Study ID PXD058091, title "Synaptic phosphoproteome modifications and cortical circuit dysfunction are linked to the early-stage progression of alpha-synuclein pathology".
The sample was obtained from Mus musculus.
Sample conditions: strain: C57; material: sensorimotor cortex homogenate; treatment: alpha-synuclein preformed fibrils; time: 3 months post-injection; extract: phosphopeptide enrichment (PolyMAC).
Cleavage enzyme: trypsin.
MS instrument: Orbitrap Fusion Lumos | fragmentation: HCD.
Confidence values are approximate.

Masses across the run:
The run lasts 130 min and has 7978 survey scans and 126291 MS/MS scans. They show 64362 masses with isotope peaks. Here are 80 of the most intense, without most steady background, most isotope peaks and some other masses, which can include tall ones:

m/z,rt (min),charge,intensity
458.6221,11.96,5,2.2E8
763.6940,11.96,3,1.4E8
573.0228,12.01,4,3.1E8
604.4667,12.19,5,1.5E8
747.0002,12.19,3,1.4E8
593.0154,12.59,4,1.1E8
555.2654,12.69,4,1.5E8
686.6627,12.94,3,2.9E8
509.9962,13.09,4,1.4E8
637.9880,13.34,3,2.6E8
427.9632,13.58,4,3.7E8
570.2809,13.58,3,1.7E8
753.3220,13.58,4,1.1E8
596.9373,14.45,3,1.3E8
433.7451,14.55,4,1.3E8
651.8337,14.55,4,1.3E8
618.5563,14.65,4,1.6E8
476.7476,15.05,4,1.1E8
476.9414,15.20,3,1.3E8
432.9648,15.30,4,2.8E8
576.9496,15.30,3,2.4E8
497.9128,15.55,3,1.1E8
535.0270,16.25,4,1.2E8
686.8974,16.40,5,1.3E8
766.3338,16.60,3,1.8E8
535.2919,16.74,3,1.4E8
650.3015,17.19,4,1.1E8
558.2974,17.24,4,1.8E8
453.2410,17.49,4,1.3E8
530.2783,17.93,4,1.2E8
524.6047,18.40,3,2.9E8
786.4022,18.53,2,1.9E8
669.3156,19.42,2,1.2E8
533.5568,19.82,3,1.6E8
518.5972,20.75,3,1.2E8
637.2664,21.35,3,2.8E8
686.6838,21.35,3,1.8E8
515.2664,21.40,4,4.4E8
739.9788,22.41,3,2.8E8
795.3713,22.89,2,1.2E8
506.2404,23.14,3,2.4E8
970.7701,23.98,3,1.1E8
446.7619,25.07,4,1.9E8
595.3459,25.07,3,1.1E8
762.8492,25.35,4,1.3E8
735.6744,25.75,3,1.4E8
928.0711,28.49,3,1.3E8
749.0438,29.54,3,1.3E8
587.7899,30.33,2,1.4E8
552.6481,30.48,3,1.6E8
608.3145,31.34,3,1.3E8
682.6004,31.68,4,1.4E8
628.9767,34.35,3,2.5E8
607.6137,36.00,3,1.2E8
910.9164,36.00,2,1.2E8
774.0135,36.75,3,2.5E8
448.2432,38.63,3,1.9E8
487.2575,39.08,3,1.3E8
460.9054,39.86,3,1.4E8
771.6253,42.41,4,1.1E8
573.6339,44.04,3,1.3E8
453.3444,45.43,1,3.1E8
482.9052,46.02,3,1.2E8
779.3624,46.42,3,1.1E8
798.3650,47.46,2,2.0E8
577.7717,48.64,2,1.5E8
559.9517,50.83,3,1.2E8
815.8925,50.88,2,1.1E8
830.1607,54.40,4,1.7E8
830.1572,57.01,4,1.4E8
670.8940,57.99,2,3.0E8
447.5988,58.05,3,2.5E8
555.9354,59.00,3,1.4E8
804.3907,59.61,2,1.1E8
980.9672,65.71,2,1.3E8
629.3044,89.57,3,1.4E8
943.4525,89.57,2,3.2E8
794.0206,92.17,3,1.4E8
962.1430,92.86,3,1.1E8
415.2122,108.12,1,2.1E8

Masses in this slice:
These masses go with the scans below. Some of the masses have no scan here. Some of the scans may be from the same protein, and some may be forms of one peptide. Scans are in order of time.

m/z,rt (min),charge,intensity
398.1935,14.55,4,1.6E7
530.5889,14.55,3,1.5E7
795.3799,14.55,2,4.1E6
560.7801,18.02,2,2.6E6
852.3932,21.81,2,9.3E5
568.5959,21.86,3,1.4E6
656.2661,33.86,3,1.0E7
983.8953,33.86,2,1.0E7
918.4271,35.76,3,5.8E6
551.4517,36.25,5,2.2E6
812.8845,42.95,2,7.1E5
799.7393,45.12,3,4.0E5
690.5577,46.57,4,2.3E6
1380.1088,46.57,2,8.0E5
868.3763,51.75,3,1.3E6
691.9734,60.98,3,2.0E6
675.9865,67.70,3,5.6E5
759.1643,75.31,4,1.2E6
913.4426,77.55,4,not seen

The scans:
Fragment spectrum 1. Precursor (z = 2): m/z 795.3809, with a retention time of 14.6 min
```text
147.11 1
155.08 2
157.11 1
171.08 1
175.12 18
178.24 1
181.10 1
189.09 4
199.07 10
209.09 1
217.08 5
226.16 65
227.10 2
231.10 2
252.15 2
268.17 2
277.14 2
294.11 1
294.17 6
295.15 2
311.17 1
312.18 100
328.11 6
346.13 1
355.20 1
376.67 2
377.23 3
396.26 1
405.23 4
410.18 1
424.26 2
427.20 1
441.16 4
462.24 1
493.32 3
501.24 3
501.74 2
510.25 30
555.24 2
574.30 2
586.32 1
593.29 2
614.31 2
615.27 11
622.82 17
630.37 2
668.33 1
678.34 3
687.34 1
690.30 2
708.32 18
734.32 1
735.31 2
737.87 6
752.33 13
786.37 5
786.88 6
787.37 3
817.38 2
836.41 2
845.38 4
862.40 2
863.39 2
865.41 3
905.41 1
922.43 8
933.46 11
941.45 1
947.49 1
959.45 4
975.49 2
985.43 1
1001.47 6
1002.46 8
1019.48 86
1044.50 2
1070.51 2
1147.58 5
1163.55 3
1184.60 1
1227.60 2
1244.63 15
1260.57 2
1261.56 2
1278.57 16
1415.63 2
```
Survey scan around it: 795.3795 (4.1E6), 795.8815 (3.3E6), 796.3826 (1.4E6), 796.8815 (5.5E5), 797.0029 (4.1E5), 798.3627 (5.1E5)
Possible identities:
#1 DTEPKPGLHGMDHR (confidence 99%)
Interpreted peaks:
155.08  int(PG)
157.11  y1-H2O
175.12  y1
189.09  a2
199.07  b2-H2O
209.09  int(EP-H2O)
217.08  b2
226.16  int(PK)
227.10  int(EP)
231.10  int(TE)
268.17  int(PGL)
294.17  y2-H2O
295.15  y2-NH3
312.18  y2
328.11  b3-H2O
346.13  b3
355.20  int(EPK)
405.23  int(PGLH)
410.18  y3-NH3
427.20  y3
441.16  int(HGMD)
462.24  int(PGLHG)
493.32  int(PKPGL)
501.24  y9-H2O++
501.74  y9-NH3++
510.25  y9++
574.30  y10++
593.29  int(PGLHGM)
614.31  y11-NH3++
615.27  y5
622.82  y11++
630.37  int(PKPGLH)
668.33  b6
678.34  y12-H2O++
687.34  y12++
708.32  b13++
734.32  y6-H2O
735.31  y6-NH3
737.87  y13++
752.33  y6
786.37  prec-H2O++
786.88  prec-NH3++
865.41  y7
905.41  y8-NH3
922.43  y8
947.49  a9
975.49  b9
1001.47  y9-H2O
1002.46  y9-NH3
1019.48  y9
1147.58  y10
1163.55  b11
1227.60  y11-NH3
1244.63  y11
1260.57  b12-H2O
1261.56  b12-NH3
1278.57  b12
1415.63  b13

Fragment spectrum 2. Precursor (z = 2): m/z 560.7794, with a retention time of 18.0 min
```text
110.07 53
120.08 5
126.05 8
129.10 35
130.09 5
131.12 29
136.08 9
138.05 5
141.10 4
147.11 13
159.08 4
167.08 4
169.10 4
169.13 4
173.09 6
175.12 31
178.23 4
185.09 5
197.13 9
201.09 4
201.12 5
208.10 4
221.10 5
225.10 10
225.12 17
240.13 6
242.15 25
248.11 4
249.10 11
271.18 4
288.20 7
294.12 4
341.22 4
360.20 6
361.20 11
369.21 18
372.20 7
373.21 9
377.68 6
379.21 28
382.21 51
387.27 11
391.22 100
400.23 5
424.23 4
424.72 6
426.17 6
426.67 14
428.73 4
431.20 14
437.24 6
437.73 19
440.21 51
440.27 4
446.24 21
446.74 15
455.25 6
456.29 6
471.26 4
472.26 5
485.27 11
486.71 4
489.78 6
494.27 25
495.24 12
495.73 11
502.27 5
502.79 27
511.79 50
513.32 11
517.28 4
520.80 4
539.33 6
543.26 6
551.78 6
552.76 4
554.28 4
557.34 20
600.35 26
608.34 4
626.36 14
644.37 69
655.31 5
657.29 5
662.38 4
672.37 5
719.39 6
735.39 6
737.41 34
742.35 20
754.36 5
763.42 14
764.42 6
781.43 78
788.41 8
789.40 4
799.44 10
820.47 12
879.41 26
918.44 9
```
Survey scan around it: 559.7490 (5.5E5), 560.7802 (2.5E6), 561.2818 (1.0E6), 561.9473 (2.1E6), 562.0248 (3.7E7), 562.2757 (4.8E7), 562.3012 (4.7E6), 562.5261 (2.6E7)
Possible identities:
#1 LQHSTS(ph)VLR (confidence 90%)
#2 LQHST(ph)SVLR (confidence 5%)
Interpreted peaks for the first candidate:
110.07  immonium H
175.12  y1
225.10  int(HS)
225.12  b2-NH3
242.15  b2
271.18  y2-NH3
288.20  y2
361.20  b3-H2O
379.21  b3
387.27  y3
391.22  y7-H3PO4++
431.20  y7-H2O++
440.21  y7++
455.25  y8-H3PO4++
456.29  y4-H3PO4
495.24  y8-H2O++
495.73  y8-NH3++
511.79  prec-H3PO4++
551.78  prec-H2O++
554.28  y4
557.34  y5-H3PO4
644.37  y6-H3PO4
655.31  y5
735.39  b7-H3PO4
742.35  y6
781.43  y7-H3PO4
879.41  y7

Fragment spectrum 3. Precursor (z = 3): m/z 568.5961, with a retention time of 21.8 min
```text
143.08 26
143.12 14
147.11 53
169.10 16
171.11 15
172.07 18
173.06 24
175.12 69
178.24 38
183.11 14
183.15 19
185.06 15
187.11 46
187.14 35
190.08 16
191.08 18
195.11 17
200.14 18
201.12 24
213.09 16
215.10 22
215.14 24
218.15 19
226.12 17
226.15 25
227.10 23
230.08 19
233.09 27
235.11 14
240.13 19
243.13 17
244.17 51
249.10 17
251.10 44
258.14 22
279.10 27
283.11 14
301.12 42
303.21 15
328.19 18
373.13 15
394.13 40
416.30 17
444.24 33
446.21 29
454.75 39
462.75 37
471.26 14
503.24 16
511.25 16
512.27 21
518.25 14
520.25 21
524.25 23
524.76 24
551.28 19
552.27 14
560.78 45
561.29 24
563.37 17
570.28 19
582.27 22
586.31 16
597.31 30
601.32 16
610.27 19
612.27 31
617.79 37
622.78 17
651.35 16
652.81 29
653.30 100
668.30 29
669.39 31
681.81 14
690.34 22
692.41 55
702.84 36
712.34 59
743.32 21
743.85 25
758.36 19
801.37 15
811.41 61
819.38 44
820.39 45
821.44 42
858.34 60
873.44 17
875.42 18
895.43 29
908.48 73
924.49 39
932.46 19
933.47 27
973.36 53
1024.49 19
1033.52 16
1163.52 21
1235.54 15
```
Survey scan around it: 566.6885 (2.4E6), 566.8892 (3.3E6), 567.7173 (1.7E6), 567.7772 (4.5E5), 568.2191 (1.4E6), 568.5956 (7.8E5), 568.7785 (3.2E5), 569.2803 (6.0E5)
Possible identities:
#1 DGQVAADDLEEEREK (confidence 90%)
Interpreted peaks:
147.11  y1
173.06  b2
258.14  y2-H2O
283.11  b3-H2O
301.12  b3
524.25  y8++
524.76  y8++ 13C
561.29  y4
652.81  y11++
690.34  y5
801.37  y6-H2O
819.38  y6
820.39  y6 13C
932.46  y7

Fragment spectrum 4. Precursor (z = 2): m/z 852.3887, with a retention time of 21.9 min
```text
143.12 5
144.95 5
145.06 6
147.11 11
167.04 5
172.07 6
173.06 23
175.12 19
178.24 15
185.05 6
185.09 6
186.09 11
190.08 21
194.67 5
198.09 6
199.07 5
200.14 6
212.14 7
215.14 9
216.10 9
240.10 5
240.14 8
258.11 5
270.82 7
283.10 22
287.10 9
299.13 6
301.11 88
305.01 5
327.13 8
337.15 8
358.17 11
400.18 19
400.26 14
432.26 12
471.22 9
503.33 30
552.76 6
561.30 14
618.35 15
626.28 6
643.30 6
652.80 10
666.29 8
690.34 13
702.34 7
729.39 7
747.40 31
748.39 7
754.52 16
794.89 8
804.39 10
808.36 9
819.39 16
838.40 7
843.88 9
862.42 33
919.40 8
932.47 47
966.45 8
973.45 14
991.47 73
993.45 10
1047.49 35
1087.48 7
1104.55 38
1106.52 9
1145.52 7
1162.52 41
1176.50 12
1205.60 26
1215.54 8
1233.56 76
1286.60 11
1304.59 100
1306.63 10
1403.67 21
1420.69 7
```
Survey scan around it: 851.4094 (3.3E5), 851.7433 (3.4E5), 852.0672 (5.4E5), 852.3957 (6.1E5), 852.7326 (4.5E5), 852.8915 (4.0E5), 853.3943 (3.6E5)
The same neutral mass as scan 3, in a different charge state and at about the same time. Recurring here: scan 3's b2, b3, y1, y4, y5, y6, y7 and y11++.
Possible identities:
#1 DGQVAADDLEEEREK (confidence 99%)
Interpreted peaks:
145.06  a2
147.11  y1
173.06  b2
186.09  int(GQ)
258.11  int(AAD)
283.10  b3-H2O
301.11  b3
400.18  b4
432.26  y3
471.22  b5
561.30  y4
652.80  y11++
690.34  y5
702.34  y12++
819.39  y6
843.88  prec-NH3++
932.47  y7
1047.49  y8
1162.52  y9
1215.54  y10-H2O
1233.56  y10
1286.60  y11-H2O
1304.59  y11
1403.67  y12

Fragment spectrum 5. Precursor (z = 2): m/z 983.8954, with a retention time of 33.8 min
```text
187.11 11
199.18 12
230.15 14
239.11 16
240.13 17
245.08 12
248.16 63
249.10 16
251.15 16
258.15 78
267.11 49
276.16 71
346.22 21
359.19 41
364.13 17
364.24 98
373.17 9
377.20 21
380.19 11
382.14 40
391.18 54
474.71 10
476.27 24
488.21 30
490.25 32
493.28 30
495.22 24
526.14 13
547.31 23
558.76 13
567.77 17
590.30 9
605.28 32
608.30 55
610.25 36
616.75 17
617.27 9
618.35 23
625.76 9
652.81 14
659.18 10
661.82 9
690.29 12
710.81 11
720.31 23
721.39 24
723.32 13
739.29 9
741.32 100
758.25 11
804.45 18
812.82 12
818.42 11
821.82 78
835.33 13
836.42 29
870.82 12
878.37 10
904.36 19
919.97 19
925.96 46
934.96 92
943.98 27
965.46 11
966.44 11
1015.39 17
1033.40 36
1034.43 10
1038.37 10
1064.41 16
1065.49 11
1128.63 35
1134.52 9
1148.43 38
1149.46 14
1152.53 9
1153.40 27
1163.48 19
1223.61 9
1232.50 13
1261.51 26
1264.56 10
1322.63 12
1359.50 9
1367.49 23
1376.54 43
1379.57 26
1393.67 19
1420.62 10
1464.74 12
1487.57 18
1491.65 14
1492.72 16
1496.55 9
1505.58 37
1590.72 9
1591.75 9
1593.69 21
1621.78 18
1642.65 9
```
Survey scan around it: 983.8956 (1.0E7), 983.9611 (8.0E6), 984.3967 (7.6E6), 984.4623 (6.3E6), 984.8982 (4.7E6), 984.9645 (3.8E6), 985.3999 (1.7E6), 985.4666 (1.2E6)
Possible identities:
#1 LLHEDLDES(ph)DDDVDEK (confidence 99%)
Interpreted peaks:
199.18  a2
239.11  int(HE-CO)
245.08  int(ED)
249.10  int(HE-H2O)
251.15  int(LH)
258.15  y2-H2O
267.11  int(HE)
276.16  y2
346.22  b3-H2O
364.13  int(HED-H2O)
364.24  b3
373.17  y3-H2O
380.19  int(LHE)
382.14  int(HED)
391.18  y3
490.25  y4
493.28  b4
495.22  int(LHED)
590.30  b5-H2O
605.28  y5
608.30  b5
690.29  b12-H3PO4++
720.31  y6
721.39  b6
821.82  y14-H3PO4++
835.33  y7
836.42  b7
870.82  y14++
878.37  y15-H3PO4++
904.36  y8-H3PO4
965.46  b8
1033.40  y9-H3PO4
1148.43  y10-H3PO4
1261.51  y11-H3PO4
1376.54  y12-H3PO4
1379.57  b12-H3PO4
1505.58  y13-H3PO4
1642.65  y14-H3PO4

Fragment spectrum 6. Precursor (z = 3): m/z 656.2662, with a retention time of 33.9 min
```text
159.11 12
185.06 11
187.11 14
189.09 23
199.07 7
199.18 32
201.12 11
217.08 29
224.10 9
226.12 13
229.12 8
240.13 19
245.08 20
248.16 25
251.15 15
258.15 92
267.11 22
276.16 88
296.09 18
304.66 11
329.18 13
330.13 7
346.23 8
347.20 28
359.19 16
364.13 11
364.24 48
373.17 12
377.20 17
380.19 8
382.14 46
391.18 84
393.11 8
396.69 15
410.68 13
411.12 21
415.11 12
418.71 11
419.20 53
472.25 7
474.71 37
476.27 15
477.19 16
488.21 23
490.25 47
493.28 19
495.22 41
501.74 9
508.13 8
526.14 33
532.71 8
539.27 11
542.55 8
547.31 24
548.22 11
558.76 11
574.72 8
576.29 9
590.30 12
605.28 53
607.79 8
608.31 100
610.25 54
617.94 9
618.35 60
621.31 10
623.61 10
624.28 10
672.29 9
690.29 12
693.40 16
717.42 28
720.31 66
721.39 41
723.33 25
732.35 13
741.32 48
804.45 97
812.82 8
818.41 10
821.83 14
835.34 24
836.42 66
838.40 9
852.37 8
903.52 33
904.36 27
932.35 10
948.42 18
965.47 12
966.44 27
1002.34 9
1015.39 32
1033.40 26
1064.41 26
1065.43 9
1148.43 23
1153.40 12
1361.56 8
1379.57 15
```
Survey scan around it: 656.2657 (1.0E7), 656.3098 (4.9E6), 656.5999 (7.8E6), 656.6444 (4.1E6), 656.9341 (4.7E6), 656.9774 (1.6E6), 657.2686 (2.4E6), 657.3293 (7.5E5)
The same neutral mass as scan 5, at another charge and at about the same time. Shared peaks include that scan's b7, b8, y2, y3, y4, y5, y6 and y7.
Possible identities:
#1 LLHEDLDES(ph)DDDVDEK (confidence 99%)
Interpreted peaks:
199.18  a2
201.12  int(DL-CO)
217.08  int(ED-CO)
229.12  int(DL)
245.08  int(ED)
251.15  int(LH)
258.15  y2-H2O
267.11  int(HE)
276.16  y2
304.66  b5++
330.13  int(DDV)
346.23  b3-H2O
364.13  int(HED-H2O)
364.24  b3
373.17  y3-H2O
380.19  int(LHE)
382.14  int(HED)
391.18  y3
418.71  b7++
472.25  y4-H2O
490.25  y4
493.28  b4
495.22  int(LHED)
574.72  y10-H3PO4++
590.30  b5-H2O
605.28  y5
608.31  b5
623.61  prec-H3PO4+++
690.29  b12-H3PO4++
693.40  a6
720.31  y6
721.39  b6
818.41  b7-H2O
821.83  y14-H3PO4++
835.34  y7
836.42  b7
904.36  y8-H3PO4
965.47  b8
1002.34  y8
1033.40  y9-H3PO4
1148.43  y10-H3PO4
1379.57  b12-H3PO4

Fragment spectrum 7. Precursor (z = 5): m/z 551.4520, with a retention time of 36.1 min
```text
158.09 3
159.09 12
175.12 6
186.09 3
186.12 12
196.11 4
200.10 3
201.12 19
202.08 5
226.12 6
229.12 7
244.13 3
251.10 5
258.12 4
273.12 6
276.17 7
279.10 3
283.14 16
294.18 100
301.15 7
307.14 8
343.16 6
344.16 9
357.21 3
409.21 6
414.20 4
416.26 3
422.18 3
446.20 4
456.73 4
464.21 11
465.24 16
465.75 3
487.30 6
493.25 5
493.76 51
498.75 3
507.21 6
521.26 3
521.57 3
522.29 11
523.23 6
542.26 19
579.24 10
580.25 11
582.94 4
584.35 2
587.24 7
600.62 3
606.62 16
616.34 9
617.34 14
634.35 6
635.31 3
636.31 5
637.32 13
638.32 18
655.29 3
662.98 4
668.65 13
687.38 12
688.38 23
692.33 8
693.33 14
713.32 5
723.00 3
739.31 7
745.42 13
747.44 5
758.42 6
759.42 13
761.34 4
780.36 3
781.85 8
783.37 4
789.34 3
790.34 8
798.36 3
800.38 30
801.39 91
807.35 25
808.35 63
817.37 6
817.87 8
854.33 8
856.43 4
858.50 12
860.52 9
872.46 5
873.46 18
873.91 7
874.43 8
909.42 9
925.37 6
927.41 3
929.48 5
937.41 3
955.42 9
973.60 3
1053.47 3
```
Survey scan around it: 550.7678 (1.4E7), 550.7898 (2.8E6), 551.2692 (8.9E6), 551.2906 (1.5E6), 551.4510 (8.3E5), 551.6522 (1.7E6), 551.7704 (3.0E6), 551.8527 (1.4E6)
Possible identities:
#1 SGGAAQDYWALAHKEDKADTDTSC(cam)R (confidence 99%)
Interpreted peaks:
158.09  y1-NH3
159.09  immonium W
175.12  y1
186.09  int(GGA)
200.10  int(GAA)
202.08  b3
273.12  b4
344.16  b5
422.18  y3
521.57  y13+++
523.23  y4
582.94  y15+++
587.24  b7
606.62  y16+++
668.65  y17+++
713.32  y12++
723.00  y18+++
739.31  y6
761.34  y19+++
781.85  y13++
808.35  y14-H2O++
817.37  y14++
817.87  y14++ 13C
854.33  y7
873.91  y15++
909.42  y16++
925.37  y8
1053.47  y9
Probably co-isolated: DLNAAEALQR, charge 2, m/z 550.79; its peaks: b2 229.12, b3 343.16, b4 414.20, y3 416.26, y4 487.30, y5 616.34, y6 687.38, y7 758.42, y8 872.46

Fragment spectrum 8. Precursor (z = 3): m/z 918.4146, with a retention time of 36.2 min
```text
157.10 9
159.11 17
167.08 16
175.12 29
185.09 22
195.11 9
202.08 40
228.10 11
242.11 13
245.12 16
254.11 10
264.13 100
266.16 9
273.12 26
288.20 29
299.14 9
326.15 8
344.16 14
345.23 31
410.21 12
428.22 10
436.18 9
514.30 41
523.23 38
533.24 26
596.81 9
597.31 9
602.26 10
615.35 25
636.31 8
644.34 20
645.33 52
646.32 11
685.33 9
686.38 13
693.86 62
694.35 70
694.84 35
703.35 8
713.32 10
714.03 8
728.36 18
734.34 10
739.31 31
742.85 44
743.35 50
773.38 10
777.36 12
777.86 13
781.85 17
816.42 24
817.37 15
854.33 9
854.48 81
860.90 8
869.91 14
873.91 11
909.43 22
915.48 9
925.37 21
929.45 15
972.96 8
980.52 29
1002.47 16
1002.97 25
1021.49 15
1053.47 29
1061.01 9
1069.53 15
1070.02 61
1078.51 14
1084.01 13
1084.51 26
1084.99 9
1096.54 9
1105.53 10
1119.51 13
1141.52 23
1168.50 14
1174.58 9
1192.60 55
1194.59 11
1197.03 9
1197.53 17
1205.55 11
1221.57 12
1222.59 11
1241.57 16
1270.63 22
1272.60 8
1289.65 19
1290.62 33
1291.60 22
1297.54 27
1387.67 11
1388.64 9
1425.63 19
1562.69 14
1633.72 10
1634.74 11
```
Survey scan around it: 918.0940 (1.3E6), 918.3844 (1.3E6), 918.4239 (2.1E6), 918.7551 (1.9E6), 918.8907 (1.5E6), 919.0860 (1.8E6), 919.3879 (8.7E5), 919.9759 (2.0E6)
Same neutral mass as scan 7, at another charge and at about the same time. Shared peaks include scan 7's y7, y8, y9, y12++, y13++, y14++, y15++ and y16++.
Possible identities:
#1 SGGAAQDYWALAHKEDKADTDTSC(cam)R (confidence 99%)
Interpreted peaks:
175.12  y1
202.08  b3
245.12  a4
273.12  b4
326.15  b5-H2O
344.16  b5
523.23  y4
713.32  y12++
739.31  y6
781.85  y13++
817.37  y14++
854.33  y7
873.91  y15++
909.43  y16++
925.37  y8
1002.47  y17++
1002.97  y17++ 13C
1053.47  y9
1084.01  y18++
1084.51  y18++ 13C
1141.52  y19++
1168.50  y10
1197.03  y20-NH3++
1197.53  y20-NH3++ 13C
1205.55  y20++
1297.54  y11
1425.63  y12
1562.69  y13
1633.72  y14

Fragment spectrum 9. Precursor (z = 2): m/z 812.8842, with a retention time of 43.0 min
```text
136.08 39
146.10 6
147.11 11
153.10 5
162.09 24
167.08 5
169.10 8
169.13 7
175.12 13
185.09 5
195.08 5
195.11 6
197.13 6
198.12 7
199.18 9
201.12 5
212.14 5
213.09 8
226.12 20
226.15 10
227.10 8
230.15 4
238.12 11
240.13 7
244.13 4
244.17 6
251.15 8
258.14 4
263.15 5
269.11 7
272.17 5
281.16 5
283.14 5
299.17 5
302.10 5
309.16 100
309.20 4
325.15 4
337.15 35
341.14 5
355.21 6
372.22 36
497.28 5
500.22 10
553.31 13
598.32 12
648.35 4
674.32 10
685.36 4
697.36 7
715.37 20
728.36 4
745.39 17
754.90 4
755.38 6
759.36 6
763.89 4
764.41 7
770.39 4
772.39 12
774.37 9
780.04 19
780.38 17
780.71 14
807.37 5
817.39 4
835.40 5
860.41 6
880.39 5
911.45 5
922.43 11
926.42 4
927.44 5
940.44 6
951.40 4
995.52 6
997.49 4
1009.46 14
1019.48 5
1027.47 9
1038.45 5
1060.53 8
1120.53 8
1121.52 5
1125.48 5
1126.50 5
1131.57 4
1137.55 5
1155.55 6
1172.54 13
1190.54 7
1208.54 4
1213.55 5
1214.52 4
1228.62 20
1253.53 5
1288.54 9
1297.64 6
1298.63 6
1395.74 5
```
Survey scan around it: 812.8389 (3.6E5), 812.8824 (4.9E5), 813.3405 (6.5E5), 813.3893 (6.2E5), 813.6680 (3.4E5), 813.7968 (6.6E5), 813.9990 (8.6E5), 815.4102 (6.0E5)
Possible identities:
#1 KTS(ph)PASLDFPEPQK (confidence 95%)
#2 KT(ph)SPASLDFPEPQK (confidence 5%)
Interpreted peaks for the first candidate:
147.11  y1
212.14  b2-H2O
230.15  b2
258.14  y2-NH3
299.17  b3-H3PO4
372.22  y3
598.32  y5
728.36  y6-NH3
745.39  y6
763.89  prec-H3PO4++
860.41  y7
880.39  b8
1027.47  b9
1060.53  y9
1131.57  y10
1155.55  b11-H3PO4
1228.62  y11
1253.53  b11
1297.64  y12-H3PO4

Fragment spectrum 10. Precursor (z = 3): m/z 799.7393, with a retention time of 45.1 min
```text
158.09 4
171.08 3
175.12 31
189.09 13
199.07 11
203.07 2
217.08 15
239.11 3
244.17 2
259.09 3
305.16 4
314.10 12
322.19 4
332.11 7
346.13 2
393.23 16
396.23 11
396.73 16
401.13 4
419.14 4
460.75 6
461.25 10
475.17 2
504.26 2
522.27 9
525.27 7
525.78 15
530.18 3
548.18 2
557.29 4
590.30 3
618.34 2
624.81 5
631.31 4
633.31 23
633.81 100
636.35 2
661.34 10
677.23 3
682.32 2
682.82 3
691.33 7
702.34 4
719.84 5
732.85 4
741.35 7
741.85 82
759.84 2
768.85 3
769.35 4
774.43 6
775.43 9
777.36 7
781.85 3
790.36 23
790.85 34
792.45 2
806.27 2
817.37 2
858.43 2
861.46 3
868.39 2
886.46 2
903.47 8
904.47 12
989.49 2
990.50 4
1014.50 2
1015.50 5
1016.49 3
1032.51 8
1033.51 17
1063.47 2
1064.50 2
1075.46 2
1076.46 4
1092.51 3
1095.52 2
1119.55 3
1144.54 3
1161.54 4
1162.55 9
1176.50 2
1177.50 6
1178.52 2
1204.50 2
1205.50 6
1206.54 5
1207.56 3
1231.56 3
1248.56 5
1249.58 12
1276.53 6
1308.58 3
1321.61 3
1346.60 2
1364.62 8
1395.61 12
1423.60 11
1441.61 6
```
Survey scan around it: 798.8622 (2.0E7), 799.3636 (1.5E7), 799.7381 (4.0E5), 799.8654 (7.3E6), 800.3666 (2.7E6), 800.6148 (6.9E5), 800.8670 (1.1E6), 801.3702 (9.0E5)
Possible identities: none found
Seems to contain ions of: DTDSEEEIREAFR, charge 2, m/z 798.86; its peaks: y1 175.12, b2 217.08, y2 322.19, b3 332.11, y3 393.23, b4 419.14, y4 522.27, b5 548.18, b6 677.23, b7 806.27, b9 1075.46, b10 1204.50

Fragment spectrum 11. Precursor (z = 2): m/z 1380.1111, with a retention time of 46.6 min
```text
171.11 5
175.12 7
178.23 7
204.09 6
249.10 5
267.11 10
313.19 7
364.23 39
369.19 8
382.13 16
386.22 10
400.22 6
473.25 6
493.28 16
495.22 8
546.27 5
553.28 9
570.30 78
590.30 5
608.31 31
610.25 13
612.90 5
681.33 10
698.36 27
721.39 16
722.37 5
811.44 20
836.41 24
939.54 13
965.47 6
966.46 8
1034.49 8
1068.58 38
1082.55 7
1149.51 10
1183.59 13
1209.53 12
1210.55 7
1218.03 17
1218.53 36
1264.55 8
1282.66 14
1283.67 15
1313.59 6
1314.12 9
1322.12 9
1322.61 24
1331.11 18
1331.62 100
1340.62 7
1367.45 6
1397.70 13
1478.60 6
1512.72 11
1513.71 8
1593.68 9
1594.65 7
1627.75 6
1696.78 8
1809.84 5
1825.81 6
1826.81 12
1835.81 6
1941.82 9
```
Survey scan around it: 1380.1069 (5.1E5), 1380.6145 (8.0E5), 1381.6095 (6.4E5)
Against scan 6, the neutral mass is about 792.43 Da heavier. The peaks in common include scan 6's b3, b4, b5, b6, b7 and b8. Moved by the same mass: that scan's y2 to 1068.58 (y9 here), y3 to 1183.59 (y10 here), y4 to 1282.66 (y11 here), y5 to 1397.70 (y12 here), y6 to 1512.72 (y13 here).
Possible identities:
#1 LLHEDLDES(ph)DDDVDEKLQPSPNR (confidence 99%)
Interpreted peaks:
175.12  y1
249.10  int(HE-H2O)
267.11  int(HE)
364.23  b3
369.19  y3-NH3
382.13  int(HED)
386.22  y3
473.25  y4
493.28  b4
495.22  int(LHED)
553.28  y5-NH3
570.30  y5
590.30  b5-H2O
608.31  b5
681.33  y6-NH3
698.36  y6
721.39  b6
811.44  y7
836.41  b7
939.54  y8
965.47  b8
1034.49  b9-H3PO4
1068.58  y9
1149.51  b10-H3PO4
1183.59  y10
1218.03  y21-H3PO4++
1218.53  y21-H3PO4++ 13C
1264.55  b11-H3PO4
1282.66  y11
1283.67  y11 13C
1331.11  prec-H3PO4++
1397.70  y12
1512.72  y13
1627.75  y14
1696.78  y15-H3PO4
1825.81  y16-H3PO4
1826.81  y16-H3PO4 13C

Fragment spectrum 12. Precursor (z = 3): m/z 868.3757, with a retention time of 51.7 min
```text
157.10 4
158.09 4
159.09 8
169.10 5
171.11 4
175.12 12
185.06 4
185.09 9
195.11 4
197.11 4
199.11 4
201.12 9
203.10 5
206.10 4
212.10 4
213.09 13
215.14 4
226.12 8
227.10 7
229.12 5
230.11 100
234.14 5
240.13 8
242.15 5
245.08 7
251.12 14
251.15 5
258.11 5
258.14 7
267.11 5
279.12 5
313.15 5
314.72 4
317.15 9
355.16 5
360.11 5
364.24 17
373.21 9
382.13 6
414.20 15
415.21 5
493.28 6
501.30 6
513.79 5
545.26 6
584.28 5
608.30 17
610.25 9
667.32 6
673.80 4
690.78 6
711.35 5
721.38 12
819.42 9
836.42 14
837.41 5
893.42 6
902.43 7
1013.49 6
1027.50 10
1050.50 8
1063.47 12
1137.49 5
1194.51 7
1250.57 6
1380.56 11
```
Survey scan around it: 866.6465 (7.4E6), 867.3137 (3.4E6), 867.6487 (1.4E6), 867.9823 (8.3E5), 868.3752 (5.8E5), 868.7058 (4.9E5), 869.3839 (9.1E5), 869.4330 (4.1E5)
Relative to scan 11, the neutral mass is about 156.10 Da lighter. Shared peaks include that scan's b3, b4, b5, b6 and b7. Shifted by that mass: scan 11's y3 to 230.11 (y2 here), y4 to 317.15 (y3 here), y5 to 414.20 (y4 here), y10 to 1027.50 (y9 here).
Possible identities:
#1 LLHEDLDES(ph)DDDVDEKLQPSPN (confidence 90%)
Interpreted peaks:
212.10  y2-H2O
213.09  y2-NH3
230.11  y2
313.15  int(QPS)
317.15  y3
364.24  b3
382.13  int(HED)
414.20  y4
493.28  b4
608.30  b5
721.38  b6
836.42  b7
1027.50  y9

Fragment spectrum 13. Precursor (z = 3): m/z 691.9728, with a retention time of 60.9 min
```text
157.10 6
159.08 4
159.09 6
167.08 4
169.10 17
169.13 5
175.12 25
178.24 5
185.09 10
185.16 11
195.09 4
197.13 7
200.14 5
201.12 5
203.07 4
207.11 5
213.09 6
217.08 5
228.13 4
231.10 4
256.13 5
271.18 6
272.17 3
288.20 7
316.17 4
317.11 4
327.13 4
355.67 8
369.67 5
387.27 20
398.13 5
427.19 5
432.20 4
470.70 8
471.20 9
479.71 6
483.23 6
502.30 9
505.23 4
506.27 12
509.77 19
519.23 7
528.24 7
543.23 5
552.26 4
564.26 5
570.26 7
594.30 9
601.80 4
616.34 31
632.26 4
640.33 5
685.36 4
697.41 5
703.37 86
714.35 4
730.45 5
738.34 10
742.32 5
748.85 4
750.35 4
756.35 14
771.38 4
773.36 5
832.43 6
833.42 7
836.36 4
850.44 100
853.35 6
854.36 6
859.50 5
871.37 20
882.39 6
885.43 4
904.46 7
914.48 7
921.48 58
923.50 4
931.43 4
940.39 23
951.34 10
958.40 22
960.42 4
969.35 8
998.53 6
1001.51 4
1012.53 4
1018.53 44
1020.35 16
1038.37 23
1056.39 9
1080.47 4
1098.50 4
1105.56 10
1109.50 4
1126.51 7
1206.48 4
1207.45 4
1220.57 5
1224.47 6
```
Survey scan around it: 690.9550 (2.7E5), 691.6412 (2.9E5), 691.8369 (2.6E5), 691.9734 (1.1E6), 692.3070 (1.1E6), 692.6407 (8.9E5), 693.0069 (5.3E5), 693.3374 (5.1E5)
Possible identities:
#1 ETRNS(ph)WDSPAFSNDVIR (confidence 85%)
#2 ET(ph)RNSWDSPAFSNDVIR (confidence 15%)
Interpreted peaks for the first candidate:
157.10  int(SP-CO)
159.09  immonium W
167.08  int(SP-H2O)
169.10  int(PA)
175.12  y1
185.09  int(SP)
203.07  int(DS)
213.09  b2-H2O
231.10  b2
256.13  int(SPA)
271.18  y2-NH3
288.20  y2
316.17  int(PAF)
317.11  int(SND)
387.27  y3
479.71  b8-H3PO4++
483.23  b4-H2O
502.30  y4
509.77  y9++
528.24  b9-H3PO4++
570.26  b5-H3PO4
616.34  y5
703.37  y6
756.35  b6-H3PO4
832.43  y7-H2O
833.42  y7-NH3
850.44  y7
871.37  b7-H3PO4
904.46  y8-NH3
921.48  y8
951.34  b7-H2O
958.40  b8-H3PO4
969.35  b7
1001.51  y9-NH3
1018.53  y9
1038.37  b8-H2O
1056.39  b8
1105.56  y10
1207.45  b10-NH3
1224.47  b10

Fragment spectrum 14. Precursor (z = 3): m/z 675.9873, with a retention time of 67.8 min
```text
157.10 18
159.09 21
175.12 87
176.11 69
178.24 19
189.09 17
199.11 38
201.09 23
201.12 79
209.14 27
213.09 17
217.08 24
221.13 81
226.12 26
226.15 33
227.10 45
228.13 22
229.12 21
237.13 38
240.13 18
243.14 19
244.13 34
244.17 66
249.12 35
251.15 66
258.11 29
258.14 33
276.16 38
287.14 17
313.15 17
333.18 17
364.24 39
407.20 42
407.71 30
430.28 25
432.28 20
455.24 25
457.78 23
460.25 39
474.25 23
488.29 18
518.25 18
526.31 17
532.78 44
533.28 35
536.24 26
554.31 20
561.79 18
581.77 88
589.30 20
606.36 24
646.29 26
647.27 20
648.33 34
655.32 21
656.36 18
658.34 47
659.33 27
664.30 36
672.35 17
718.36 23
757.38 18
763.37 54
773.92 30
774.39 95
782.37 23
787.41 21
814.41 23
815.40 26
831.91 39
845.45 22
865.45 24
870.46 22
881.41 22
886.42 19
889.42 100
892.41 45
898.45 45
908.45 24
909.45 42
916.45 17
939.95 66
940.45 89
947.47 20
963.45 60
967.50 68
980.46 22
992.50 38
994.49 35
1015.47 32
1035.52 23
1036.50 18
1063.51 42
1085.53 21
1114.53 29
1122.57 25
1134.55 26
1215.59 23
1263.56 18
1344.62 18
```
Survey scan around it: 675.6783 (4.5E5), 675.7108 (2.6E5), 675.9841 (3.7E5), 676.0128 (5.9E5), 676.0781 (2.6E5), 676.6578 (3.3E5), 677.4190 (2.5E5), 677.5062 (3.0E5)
Possible identities:
#1 FTDDLRESVAEVQEMEK (confidence 99%)
Interpreted peaks:
221.13  a2
249.12  b2
258.14  y2-H2O
276.16  y2
407.20  y3
536.24  y4
646.29  y5-H2O
647.27  y5-NH3
664.30  y5
763.37  y6
774.39  y13++
831.91  y14++
889.42  y15++
892.41  y7
939.95  y16++
940.45  y16++ 13C
963.45  y8
1035.52  a9
1063.51  b9
1134.55  b10

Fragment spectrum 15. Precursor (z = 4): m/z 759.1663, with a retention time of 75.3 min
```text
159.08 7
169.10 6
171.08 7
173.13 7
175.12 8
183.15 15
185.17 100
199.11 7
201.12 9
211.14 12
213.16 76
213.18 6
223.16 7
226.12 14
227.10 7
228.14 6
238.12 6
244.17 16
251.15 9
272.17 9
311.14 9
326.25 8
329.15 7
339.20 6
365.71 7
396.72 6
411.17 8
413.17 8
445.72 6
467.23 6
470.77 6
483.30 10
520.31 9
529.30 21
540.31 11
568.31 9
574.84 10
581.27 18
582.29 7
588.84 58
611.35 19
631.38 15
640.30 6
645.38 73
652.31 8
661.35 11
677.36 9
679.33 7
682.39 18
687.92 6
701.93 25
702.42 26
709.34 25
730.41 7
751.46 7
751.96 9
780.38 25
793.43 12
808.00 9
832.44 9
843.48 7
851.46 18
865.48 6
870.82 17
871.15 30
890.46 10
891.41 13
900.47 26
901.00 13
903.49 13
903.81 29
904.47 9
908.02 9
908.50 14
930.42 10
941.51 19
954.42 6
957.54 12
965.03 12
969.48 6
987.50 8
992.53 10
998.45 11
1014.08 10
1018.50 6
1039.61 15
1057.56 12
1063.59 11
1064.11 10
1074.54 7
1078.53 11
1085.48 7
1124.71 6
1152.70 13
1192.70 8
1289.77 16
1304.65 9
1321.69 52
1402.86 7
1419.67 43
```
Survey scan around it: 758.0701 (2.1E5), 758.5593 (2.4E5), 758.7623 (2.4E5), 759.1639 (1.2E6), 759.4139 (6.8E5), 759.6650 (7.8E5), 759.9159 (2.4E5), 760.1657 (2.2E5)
Possible identities:
#1 VILPPRPGPQPLVHIPEEGVQAGAGLS(ph)PK (confidence 90%)
Interpreted peaks:
185.17  a2
213.16  b2
244.17  y2
326.25  b3
339.20  int(QPL)
411.17  y3
413.17  int(PEEG)
445.72  y9-H2O++
483.30  y5-H3PO4
581.27  y5
611.35  y7-H3PO4
652.31  y6
661.35  y14-H3PO4++
682.39  y8-H3PO4
709.34  y7
751.46  b14++
751.96  b14++ 13C
780.38  y8
808.00  b15++
891.41  y9-NH3
903.49  y26+++
903.81  y26+++ 13C
1014.08  b19++
1124.71  a11
1152.70  b11
1321.69  y14-H3PO4
1419.67  y14

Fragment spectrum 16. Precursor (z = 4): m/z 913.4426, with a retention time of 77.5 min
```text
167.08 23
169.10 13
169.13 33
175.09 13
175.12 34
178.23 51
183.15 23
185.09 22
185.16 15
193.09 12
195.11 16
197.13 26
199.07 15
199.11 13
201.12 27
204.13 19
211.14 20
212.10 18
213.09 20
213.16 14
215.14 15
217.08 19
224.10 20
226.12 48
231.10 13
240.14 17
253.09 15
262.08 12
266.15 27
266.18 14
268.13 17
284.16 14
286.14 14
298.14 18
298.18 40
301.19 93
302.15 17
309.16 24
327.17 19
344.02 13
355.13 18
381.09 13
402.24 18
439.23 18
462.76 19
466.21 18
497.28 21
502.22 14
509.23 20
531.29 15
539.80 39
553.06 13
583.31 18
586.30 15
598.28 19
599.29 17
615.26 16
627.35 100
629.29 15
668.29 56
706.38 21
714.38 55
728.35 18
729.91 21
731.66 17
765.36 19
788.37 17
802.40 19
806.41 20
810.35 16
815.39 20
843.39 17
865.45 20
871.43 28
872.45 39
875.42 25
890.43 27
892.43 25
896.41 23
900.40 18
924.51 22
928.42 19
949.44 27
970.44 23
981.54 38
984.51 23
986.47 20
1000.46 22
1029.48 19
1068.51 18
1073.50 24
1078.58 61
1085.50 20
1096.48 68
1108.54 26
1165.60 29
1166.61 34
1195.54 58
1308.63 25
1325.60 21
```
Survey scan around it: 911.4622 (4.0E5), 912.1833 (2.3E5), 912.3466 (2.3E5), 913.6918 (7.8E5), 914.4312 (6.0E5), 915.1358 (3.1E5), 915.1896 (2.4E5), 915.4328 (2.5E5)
Possible identities:
#1 AMVADNSVGDIES(ph)PVTPSTPGSPPVSPGPLSPGATPGK (confidence 40%)
#2 AMVADNSVGDIESPVTPSTPGS(ph)PPVSPGPLSPGATPGK (confidence 25%)
#3 AMVADNSVGDIESPVT(ph)PSTPGSPPVSPGPLSPGATPGK (confidence 10%)
#4 AMVADNSVGDIESPVTPST(ph)PGSPPVSPGPLSPGATPGK (confidence 5%)
Interpreted peaks for the first candidate:
175.09  a2
204.13  y2
226.12  int(PGA)
284.16  y3-NH3
286.14  int(VAD)
298.18  int(PVT)
301.19  y3
302.15  b3
327.17  int(PGAT)
402.24  y4
462.76  y10++
531.29  y12-NH3++
539.80  y12++
583.31  y13++
627.35  y7
714.38  y8
729.91  y16++
788.37  b8
924.51  y10
981.54  y11
984.51  y22-NH3++
1073.50  b11
1078.58  y12
1165.60  y13
1166.61  y13 13C

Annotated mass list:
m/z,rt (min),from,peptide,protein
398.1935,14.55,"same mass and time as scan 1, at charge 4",DTEPKPGLHGMDHR,Iqsec1
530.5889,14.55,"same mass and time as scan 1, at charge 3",DTEPKPGLHGMDHR,Iqsec1
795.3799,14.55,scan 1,DTEPKPGLHGMDHR,Iqsec1
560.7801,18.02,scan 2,LQHSTS(ph)VLR (site uncertain),Iqsec1
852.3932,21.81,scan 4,DGQVAADDLEEEREK,Map9
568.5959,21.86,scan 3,DGQVAADDLEEEREK,Map9
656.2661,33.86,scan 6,LLHEDLDES(ph)DDDVDEK,Asap2
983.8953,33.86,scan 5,LLHEDLDES(ph)DDDVDEK,Asap2
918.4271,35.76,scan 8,SGGAAQDYWALAHKEDKADTDTSC(cam)R,Iqsec1
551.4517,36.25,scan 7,SGGAAQDYWALAHKEDKADTDTSC(cam)R,Iqsec1
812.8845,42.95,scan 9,KTS(ph)PASLDFPEPQK (site uncertain),Champ1
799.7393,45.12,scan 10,unknown,-
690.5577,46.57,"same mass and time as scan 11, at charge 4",LLHEDLDES(ph)DDDVDEKLQPSPNR,Asap2
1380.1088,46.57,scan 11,LLHEDLDES(ph)DDDVDEKLQPSPNR,Asap2
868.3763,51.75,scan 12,LLHEDLDES(ph)DDDVDEKLQPSPN,Asap2
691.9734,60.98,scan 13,ETRNS(ph)WDSPAFSNDVIR (site uncertain),Iqsec1
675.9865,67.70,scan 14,FTDDLRESVAEVQEMEK,Iqsec1
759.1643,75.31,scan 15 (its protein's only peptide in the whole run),VILPPRPGPQPLVHIPEEGVQAGAGLS(ph)PK,Plppr3 (rests on one peptide)
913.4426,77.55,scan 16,AMVADNSVGDIES(ph)PVTPSTPGSPPVSPGPLSPGATPGK (only a guess),"Rell1, if the peptide is right"

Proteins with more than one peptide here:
- Scans 1, 2, 7, 8, 13 and 14: 5 peptides of IQ motif and SEC7 domain-containing protein 1 (Iqsec1, Q8R0S2). These scans cover residues 83-91, 276-289, 334-358, 506-522 and 851-867 of its 961 residues.
- Scans 5, 6, 11 and 12: 3 peptides of Arf-GAP with SH3 domain, ANK repeat and PH domain-containing protein 2 (Asap2, Q7SIG6). These scans cover residues 696-718 of its 958 residues.